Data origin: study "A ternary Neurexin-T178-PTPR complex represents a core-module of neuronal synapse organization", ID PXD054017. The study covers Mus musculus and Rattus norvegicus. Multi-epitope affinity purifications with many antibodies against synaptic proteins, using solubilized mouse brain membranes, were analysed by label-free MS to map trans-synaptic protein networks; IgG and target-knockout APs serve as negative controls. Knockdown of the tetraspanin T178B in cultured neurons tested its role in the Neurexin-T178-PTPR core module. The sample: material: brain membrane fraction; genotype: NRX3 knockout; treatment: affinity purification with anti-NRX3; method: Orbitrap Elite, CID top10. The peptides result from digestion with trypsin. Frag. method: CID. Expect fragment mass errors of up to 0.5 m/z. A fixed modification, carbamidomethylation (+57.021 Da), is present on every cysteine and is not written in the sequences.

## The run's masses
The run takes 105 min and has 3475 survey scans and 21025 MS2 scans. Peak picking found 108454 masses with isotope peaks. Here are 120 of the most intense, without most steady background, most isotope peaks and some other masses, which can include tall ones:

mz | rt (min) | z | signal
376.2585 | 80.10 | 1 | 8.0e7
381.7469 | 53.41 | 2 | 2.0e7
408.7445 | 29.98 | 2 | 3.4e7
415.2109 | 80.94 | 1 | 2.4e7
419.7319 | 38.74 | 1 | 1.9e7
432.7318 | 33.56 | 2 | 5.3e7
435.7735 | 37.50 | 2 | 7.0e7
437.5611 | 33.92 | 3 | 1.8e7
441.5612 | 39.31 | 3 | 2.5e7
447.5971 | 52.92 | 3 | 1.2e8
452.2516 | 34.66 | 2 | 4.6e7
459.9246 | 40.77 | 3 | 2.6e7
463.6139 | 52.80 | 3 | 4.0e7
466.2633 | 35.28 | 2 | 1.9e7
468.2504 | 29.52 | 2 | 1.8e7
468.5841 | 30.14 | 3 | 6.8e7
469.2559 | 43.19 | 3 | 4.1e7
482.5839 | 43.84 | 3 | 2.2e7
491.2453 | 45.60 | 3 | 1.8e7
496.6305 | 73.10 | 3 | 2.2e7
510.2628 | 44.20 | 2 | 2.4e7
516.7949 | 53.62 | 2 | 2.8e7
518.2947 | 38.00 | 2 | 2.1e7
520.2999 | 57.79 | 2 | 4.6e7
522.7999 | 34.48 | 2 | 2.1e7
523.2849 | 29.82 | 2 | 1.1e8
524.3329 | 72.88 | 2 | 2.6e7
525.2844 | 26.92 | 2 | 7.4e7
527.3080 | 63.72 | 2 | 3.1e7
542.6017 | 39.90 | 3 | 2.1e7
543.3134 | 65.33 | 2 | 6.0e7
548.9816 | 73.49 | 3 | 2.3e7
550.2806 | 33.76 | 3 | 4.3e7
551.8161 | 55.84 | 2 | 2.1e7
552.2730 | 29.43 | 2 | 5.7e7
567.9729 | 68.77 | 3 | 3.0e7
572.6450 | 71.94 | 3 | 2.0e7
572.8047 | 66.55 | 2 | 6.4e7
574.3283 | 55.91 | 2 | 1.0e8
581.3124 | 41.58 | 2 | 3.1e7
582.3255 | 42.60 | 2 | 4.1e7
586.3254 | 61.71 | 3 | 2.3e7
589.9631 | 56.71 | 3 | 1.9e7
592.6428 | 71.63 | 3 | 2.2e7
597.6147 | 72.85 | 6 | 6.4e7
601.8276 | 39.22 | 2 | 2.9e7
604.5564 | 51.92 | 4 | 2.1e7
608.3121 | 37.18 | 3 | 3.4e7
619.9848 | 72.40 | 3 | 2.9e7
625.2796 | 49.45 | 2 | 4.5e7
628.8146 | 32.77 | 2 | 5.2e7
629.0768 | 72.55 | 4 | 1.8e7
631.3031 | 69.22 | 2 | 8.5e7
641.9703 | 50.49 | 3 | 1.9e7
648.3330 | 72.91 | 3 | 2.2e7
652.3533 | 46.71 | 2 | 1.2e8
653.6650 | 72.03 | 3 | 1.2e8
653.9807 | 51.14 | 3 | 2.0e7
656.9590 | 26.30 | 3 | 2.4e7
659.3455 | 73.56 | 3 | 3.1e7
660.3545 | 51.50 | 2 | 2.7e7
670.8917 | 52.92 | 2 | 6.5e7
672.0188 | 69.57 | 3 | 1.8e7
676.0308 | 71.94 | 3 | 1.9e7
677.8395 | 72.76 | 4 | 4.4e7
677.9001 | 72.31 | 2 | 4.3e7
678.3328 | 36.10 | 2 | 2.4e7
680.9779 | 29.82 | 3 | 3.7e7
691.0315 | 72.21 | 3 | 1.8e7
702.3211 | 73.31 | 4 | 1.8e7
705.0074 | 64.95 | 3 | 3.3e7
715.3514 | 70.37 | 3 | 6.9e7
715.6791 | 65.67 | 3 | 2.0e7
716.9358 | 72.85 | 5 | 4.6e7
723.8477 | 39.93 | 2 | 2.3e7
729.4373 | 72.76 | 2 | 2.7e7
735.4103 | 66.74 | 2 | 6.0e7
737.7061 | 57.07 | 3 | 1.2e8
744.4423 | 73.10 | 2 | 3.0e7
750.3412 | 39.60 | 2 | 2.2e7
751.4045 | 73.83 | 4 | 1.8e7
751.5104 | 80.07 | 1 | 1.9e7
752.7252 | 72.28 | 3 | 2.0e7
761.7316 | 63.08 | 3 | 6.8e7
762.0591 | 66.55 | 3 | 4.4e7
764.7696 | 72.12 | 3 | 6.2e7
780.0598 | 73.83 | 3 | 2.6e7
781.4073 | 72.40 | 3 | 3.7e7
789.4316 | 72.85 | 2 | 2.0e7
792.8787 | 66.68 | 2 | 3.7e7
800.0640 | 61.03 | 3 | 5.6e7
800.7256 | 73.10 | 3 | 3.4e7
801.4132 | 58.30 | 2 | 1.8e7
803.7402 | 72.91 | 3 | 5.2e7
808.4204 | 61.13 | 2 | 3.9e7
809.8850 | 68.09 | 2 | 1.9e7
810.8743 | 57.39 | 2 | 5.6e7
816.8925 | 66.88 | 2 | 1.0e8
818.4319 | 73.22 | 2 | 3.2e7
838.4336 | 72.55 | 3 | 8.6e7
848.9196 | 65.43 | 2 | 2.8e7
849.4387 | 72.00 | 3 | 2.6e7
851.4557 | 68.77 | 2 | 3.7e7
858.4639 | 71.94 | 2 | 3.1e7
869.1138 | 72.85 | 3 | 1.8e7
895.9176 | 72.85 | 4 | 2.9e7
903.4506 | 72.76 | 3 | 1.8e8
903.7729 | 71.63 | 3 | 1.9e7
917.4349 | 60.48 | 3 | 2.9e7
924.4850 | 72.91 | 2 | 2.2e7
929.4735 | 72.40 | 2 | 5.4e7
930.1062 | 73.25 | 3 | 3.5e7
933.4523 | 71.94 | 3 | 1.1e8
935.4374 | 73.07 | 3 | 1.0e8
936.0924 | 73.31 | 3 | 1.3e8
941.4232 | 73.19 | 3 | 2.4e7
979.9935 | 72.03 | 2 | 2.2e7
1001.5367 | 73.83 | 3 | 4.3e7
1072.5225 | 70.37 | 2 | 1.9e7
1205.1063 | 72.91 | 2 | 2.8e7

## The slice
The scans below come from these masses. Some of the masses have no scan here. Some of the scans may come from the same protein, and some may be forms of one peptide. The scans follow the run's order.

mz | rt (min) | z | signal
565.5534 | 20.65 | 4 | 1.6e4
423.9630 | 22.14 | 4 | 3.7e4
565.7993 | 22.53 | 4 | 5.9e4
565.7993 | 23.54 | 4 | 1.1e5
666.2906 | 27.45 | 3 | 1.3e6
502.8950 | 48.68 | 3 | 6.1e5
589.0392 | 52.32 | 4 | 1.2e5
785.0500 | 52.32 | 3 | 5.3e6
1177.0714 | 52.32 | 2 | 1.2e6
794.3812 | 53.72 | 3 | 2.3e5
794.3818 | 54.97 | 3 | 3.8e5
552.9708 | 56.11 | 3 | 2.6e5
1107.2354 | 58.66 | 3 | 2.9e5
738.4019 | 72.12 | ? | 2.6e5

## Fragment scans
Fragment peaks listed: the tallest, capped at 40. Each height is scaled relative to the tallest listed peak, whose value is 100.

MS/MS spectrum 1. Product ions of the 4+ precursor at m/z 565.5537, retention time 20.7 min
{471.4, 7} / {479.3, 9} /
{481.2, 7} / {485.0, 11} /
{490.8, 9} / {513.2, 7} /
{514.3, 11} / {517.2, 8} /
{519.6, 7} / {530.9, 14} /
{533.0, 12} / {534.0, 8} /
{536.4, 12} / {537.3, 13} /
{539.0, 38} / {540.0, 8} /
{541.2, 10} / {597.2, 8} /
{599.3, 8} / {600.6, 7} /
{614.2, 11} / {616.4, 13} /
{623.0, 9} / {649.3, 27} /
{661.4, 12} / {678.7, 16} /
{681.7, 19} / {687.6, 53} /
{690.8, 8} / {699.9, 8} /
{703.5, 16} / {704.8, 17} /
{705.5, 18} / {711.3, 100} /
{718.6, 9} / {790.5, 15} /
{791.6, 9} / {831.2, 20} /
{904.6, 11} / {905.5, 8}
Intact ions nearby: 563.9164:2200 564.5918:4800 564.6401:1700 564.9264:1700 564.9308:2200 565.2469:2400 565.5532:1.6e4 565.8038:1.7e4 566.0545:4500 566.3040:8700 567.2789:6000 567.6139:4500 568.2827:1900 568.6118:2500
Potential peptides:
1) KADGVKPQTNSTKNSSAITSPK (confidence 99%)
Protein: Calcium/calmodulin-dependent protein kinase type II subunit beta (Camk2b, P28652, Mus musculus)
Assigned peaks:
616.4  y(6)
703.5  y(7)
790.5  y(8)
904.6  y(9)
718.6  y(14)^2
831.2  y(16)^2
649.3  y(19)^3
687.6  y(20)^3
711.3  y(21)^3
471.4  b(5)
678.7  b(13)^2
791.6  y(8) 13C

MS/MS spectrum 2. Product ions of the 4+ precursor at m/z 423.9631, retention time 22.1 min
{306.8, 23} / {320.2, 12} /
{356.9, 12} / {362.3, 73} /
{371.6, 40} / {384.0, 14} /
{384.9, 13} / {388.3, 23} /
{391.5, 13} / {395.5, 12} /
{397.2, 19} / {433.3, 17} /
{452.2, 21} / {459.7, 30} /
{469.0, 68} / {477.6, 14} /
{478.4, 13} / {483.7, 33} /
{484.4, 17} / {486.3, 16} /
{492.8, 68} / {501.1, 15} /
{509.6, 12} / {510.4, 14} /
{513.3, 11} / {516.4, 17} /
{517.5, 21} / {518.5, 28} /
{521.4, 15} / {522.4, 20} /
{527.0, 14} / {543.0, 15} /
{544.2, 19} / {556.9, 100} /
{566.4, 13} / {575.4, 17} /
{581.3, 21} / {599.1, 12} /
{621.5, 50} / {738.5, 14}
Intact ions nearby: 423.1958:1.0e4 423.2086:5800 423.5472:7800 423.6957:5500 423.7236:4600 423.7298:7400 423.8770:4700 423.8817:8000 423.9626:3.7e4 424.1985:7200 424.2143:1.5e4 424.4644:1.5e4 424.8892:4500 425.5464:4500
Potential peptides:
1) RCVKLCTGHEYAAK (confidence 99%)
Protein: Calcium/calmodulin-dependent protein kinase type II subunit beta (Camk2b, P28652, Mus musculus)
Assigned peaks:
452.2  y(4)
581.3  y(5)
575.4  y(10)^2
544.2  b(4)
556.9  b(9)^2
371.6  b(9)^3
621.5  b(10)^2
469.0  b(11)^3
738.5  b(12)^2
492.8  b(12)^3
388.3  y(7)^2 or a(3)
459.7  b(7)^2 or y(12)^3

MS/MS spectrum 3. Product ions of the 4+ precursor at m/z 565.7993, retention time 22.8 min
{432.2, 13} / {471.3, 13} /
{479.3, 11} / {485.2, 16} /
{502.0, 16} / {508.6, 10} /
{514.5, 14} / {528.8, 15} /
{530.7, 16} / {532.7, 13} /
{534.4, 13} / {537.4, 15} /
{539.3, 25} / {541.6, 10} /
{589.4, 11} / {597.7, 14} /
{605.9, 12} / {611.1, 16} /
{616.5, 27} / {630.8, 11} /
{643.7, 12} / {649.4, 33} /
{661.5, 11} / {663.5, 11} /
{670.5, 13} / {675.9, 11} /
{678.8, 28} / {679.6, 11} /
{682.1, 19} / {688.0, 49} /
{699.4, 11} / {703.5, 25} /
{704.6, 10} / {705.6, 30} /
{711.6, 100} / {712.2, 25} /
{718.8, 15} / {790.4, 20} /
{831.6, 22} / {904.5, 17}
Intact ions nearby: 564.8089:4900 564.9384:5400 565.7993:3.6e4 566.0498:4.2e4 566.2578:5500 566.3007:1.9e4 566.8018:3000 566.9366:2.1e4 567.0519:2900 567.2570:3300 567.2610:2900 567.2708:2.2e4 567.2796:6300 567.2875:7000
Relative to scan 1, this peptide measures about 0.98 Da heavier. The peaks in common include scan 1's y(7), y(8), y(9), y(14)^2, y(16)^2, y(19)^3, y(20)^3 and y(21)^3.
Potential peptides:
1) KADGVKPQTN(+0.98)STKNSSAITSPK (confidence 70%)
2) KADGVKPQTNSTKN(+0.98)SSAITSPK (confidence 15%)
3) KADGVKPQ(+0.98)TNSTKNSSAITSPK (confidence 10%)
Protein: Calcium/calmodulin-dependent protein kinase type II subunit beta (Camk2b, P28652, Mus musculus)
Assigned peaks under the best match:
432.2  y(4)
616.5  y(6)
703.5  y(7)
790.4  y(8)
904.5  y(9)
611.1  y(12)^2
718.8  y(14)^2
831.6  y(16)^2
649.4  y(19)^3
688.0  y(20)^3
711.6  y(21)^3
471.3  b(5)
705.6  b(21)^3
704.6  y(7) 13C

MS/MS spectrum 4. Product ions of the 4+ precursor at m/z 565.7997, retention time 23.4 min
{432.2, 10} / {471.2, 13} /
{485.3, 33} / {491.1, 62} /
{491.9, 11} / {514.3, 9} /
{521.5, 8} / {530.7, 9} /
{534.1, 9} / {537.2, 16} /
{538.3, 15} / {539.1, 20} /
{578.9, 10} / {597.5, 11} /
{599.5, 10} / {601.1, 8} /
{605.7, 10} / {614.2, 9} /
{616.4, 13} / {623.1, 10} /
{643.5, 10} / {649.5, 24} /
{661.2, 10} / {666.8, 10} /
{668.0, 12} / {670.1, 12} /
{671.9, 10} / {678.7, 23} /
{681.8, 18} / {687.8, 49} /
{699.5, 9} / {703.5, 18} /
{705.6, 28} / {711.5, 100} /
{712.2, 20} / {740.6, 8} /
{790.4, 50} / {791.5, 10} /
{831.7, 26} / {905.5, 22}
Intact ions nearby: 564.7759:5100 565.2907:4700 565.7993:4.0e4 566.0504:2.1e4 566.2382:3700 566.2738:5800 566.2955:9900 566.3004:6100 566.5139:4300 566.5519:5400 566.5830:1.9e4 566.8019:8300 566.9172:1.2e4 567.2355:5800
Against scan 1, the neutral mass is about 0.98 Da heavier. Shared peaks include scan 1's b(5), b(13)^2, y(6), y(7), y(8), y(20)^3 and y(21)^3.
Potential peptides:
1) KADGVKPQTNSTKN(+0.98)SSAITSPK (confidence 75%)
2) KADGVKPQTN(+0.98)STKNSSAITSPK (confidence 10%)
3) KADGVKPQ(+0.98)TNSTKNSSAITSPK (confidence 10%)
Protein: Calcium/calmodulin-dependent protein kinase type II subunit beta (Camk2b, P28652, Mus musculus)
Assigned peaks under the best match:
432.2  y(4)
616.4  y(6)
703.5  y(7)
790.4  y(8)
905.5  y(9)
831.7  y(16)^2
687.8  y(20)^3
711.5  y(21)^3
471.2  b(5)
678.7  b(13)^2
491.1  b(14)^3
791.5  y(8) 13C

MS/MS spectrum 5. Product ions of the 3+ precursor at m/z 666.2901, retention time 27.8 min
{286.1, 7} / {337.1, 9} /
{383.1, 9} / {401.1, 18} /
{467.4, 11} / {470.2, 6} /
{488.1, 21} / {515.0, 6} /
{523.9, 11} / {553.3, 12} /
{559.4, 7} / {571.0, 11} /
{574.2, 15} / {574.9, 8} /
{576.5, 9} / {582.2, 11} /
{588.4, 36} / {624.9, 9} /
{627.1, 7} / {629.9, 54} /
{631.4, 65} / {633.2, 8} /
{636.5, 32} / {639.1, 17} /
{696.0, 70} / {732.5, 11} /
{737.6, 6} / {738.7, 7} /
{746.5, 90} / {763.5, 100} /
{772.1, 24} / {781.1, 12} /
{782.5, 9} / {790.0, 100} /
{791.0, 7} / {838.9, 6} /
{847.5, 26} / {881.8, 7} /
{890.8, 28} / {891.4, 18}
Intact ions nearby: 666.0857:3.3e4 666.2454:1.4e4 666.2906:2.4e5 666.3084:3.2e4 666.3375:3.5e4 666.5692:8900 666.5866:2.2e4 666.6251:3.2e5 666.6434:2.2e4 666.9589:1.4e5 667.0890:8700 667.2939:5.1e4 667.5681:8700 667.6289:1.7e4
Potential peptides:
1) ESSDSTNT(+27.99)TIEDEDAKAR (confidence 45%)
2) ESSDSTNTT(+27.99)IEDEDAKAR (confidence 20%)
3) ESSDST(+27.99)NTTIEDEDAKAR (confidence 15%)
4) something else (confidence 20%)
Protein: Calcium/calmodulin-dependent protein kinase type II subunit beta (Camk2b, P28652, Mus musculus)
Assigned peaks under the best match:
574.2  y(10)^2
639.1  y(11)^2
696.0  y(12)^2
746.5  y(13)^2
790.0  y(14)^2
847.5  y(15)^2
890.8  y(16)^2
737.6  y(13)-H2O^2
881.8  y(16)-H2O^2
286.1  b(3)-H2O
401.1  b(4)-H2O
488.1  b(5)-H2O
588.4  b(11)-H2O^2
467.4  y(8)^2 or b(9)-H2O^2
523.9  y(9)^2 or b(10)-H2O^2

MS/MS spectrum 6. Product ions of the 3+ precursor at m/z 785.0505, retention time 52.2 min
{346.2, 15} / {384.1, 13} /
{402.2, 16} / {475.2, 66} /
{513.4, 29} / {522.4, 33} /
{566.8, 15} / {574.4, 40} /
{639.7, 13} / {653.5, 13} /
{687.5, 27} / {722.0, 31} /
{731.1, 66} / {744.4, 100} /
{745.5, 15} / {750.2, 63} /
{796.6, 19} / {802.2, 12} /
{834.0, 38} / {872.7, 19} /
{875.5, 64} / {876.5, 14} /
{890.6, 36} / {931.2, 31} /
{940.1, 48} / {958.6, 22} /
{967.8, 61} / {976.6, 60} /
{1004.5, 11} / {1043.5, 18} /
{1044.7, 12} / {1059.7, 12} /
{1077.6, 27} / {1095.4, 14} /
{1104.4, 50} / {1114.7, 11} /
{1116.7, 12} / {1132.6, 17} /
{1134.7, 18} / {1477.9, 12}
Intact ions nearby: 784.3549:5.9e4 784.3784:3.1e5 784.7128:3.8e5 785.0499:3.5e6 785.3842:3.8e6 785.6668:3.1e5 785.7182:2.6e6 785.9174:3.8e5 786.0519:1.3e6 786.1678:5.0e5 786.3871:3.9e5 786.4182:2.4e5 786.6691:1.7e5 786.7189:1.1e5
Potential peptides:
1) QTTAPATMSTAASGTTMGLVEQAK (confidence 99%)
Protein: Calcium/calmodulin-dependent protein kinase type II subunit beta (Camk2b, P28652, Mus musculus)
Assigned peaks:
346.2  y(3)
475.2  y(4)
574.4  y(5)
687.5  y(6)
744.4  y(7)
875.5  y(8)
1077.6  y(10)
1134.7  y(11)
402.2  b(4)
1132.6  b(12)
566.8  b(12)^2
834.0  b(18)^2
890.6  b(19)^2
940.1  b(20)^2
1004.5  b(21)^2
1104.4  b(23)^2
958.6  y(9)-H2O
1116.7  y(11)-H2O
1043.5  b(11)-H2O
731.1  b(16)-H2O^2
796.6  b(17)-H2O^2
931.2  b(20)-H2O^2
976.6  y(9) or y(20)^2
1059.7  b(22)-H2O^2 or y(10)-H2O
745.5  y(7) 13C
876.5  y(8) 13C
1044.7  b(11)-H2O 13C

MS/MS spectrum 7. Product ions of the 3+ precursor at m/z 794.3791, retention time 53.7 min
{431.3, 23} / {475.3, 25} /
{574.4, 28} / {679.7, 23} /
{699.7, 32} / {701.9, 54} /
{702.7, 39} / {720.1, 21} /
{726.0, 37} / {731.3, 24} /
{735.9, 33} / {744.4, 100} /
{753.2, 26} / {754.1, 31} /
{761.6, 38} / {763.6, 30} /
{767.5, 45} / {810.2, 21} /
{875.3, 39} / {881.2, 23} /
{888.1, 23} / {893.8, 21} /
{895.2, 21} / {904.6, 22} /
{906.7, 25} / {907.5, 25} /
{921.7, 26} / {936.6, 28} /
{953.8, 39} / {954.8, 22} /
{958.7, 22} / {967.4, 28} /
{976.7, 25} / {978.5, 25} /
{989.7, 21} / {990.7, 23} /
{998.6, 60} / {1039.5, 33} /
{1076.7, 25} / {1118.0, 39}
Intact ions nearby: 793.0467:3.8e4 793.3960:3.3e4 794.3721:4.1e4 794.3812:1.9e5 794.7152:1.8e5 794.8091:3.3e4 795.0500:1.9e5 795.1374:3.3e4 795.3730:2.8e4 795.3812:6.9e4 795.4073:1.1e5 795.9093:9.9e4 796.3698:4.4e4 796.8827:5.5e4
Potential peptides: not identified

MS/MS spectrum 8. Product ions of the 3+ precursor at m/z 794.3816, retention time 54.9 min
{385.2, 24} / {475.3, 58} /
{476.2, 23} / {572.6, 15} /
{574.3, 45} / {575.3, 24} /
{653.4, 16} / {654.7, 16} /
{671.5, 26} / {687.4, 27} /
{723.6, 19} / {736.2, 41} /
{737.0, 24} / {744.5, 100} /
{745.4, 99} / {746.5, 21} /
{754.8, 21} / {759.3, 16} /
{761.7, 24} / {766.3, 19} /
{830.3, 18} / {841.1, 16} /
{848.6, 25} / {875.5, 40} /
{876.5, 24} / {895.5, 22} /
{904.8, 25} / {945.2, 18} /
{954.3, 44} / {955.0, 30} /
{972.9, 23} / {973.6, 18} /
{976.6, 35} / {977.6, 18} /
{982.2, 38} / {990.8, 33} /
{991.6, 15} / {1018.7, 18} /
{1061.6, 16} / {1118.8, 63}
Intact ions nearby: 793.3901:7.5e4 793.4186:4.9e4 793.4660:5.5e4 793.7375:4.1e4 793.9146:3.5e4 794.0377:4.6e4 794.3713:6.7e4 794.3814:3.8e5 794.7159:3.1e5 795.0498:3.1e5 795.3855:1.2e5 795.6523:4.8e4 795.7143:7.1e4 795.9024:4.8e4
Potential peptides:
1) QTTAPATMSTAAS(+27.99)GTTMGLVEQAK (confidence 20%)
2) QTTAPATMSTAASGT(+27.99)TMGLVEQAK (confidence 10%)
3) something else (confidence 70%)
Protein: Calcium/calmodulin-dependent protein kinase type II subunit beta (Camk2b, P28652, Mus musculus), if the peptide is right
Assigned peaks under the best match:
475.3  y(4)
574.3  y(5)
687.4  y(6)
744.5  y(7)
875.5  y(8)
976.6  y(9)
990.8  y(20)^2
671.5  b(7)
1061.6  b(11)
904.8  b(19)^2
954.3  b(20)^2
1018.7  b(21)^2
385.2  b(4)-NH3
973.6  b(10)-NH3
895.5  b(19)-H2O^2
945.2  b(20)-H2O^2
476.2  y(4) 13C
876.5  y(8) 13C
977.6  y(9) 13C

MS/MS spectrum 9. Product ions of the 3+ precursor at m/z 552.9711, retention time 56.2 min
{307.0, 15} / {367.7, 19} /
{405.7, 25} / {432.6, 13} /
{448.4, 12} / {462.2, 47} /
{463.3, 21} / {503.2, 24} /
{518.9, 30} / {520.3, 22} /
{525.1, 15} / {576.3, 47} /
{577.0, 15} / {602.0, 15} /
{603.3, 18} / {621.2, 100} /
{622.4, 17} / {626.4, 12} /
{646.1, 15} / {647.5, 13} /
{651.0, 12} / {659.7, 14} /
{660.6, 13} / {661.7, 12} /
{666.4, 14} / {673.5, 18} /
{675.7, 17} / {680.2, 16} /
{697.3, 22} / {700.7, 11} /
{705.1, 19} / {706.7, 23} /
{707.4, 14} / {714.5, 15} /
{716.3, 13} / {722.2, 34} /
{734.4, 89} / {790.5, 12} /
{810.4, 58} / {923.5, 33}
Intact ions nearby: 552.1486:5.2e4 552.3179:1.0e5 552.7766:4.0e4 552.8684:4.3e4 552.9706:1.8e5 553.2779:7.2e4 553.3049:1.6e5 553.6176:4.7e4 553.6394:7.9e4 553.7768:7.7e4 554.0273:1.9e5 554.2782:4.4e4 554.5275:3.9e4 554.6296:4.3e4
Potential peptides:
1) DLKPENLLLASK(+27.99)CK (confidence 75%)
2) DLKPENLLLAS(+27.99)KCK (confidence 15%)
3) something else (confidence 10%)
Protein: Calcium/calmodulin-dependent protein kinase type II subunit beta (Camk2b, P28652, Mus musculus) (or a close relative)
Assigned peaks under the best match:
307.0  y(2)
621.2  y(5)
734.4  y(6)
367.7  y(6)^2
651.0  y(11)^2
697.3  b(6)
810.4  b(7)
405.7  b(7)^2
923.5  b(8)
462.2  b(8)^2
518.9  b(9)^2
603.3  y(5)-H2O
716.3  y(6)-H2O
622.4  y(5) 13C

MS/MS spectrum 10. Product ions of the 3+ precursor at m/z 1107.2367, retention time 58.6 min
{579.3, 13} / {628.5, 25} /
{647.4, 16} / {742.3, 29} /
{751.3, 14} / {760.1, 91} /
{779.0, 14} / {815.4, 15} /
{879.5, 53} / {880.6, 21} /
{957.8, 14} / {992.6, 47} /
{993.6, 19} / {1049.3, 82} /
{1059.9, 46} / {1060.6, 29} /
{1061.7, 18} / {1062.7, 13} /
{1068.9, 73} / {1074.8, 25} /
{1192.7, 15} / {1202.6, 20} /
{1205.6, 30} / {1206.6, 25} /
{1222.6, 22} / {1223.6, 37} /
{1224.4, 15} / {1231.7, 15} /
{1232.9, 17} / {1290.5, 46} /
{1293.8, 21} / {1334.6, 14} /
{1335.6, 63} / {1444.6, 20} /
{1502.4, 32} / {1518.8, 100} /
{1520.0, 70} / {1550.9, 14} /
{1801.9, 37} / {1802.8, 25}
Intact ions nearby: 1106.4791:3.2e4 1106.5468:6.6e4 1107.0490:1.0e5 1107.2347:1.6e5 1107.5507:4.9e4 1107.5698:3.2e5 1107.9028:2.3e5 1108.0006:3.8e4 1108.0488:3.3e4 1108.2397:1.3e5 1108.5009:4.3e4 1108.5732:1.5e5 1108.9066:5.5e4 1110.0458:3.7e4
Potential peptides:
1) NSSAITS(+79.97)PKGSLPPAALEPQTTVIHNPVDGIK (confidence 30%)
2) NS(+79.97)SAITSPKGSLPPAALEPQTTVIHNPVDGIK (confidence 25%)
3) NSS(+79.97)AITSPKGSLPPAALEPQTTVIHNPVDGIK (confidence 20%)
4) NSSAIT(+79.97)SPKGSLPPAALEPQTTVIHNPVDGIK (confidence 5%)
5) something else (confidence 20%)
Protein: Calcium/calmodulin-dependent protein kinase type II subunit beta (Camk2b, P28652, Mus musculus), if the peptide is right
Assigned peaks under the best match:
628.5  y(6)
742.3  y(7)
879.5  y(8)
992.6  y(9)
1192.7  y(11)
1293.8  y(12)
647.4  y(12)^2
1518.8  y(14)
760.1  y(14)^2
1049.3  y(20)^2
1290.5  y(25)^2
1223.6  b(12)
1801.9  b(18)
1444.6  b(28)^2
1502.4  b(29)^2
1232.9  y(24)-H2O^2
1550.9  y(30)-H2O^2
1205.6  b(12)-H2O
1222.6  b(13)-H3PO4
1074.8  parent-H3PO4^3
880.6  y(8) 13C
993.6  y(9) 13C
1206.6  b(12)-H2O 13C
1224.4  b(12) 13C
1520.0  y(14) 13C
1802.8  b(18) 13C

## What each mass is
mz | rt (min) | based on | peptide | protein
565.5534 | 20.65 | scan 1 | KADGVKPQTNSTKNSSAITSPK | Camk2b
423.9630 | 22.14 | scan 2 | RCVKLCTGHEYAAK | Camk2b
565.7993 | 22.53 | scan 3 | KADGVKPQTN(+0.98)STKNSSAITSPK (site uncertain) | Camk2b
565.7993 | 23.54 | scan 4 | KADGVKPQTNSTKN(+0.98)SSAITSPK (site uncertain) | Camk2b
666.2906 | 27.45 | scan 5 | ESSDSTNT(+27.99)TIEDEDAKAR (site uncertain) | Camk2b
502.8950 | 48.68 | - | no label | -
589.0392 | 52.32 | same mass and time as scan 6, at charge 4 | QTTAPATMSTAASGTTMGLVEQAK | Camk2b
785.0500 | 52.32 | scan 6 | QTTAPATMSTAASGTTMGLVEQAK | Camk2b
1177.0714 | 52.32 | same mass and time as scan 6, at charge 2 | QTTAPATMSTAASGTTMGLVEQAK | Camk2b
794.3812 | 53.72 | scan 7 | no label | -
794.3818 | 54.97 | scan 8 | QTTAPATMSTAAS(+27.99)GTTMGLVEQAK (only a guess) | Camk2b, if the peptide is right
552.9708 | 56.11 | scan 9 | DLKPENLLLASK(+27.99)CK (site uncertain) | Camk2b (or a close relative)
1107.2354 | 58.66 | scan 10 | NSSAITS(+79.97)PKGSLPPAALEPQTTVIHNPVDGIK (only a guess) | Camk2b, if the peptide is right
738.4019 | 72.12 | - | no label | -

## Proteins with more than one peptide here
- Scans 1, 2, 3, 4, 5, 6 and 9: 5 peptides of Calcium/calmodulin-dependent protein kinase type II subunit beta (Camk2b, P28652, Mus musculus). These scans cover residues 30-43, 136-149, 319-342, 348-369 and 393-410 of its 542 residues. 1 of the peptides could also come from a close relative. Scans 8 and 10 may belong here too.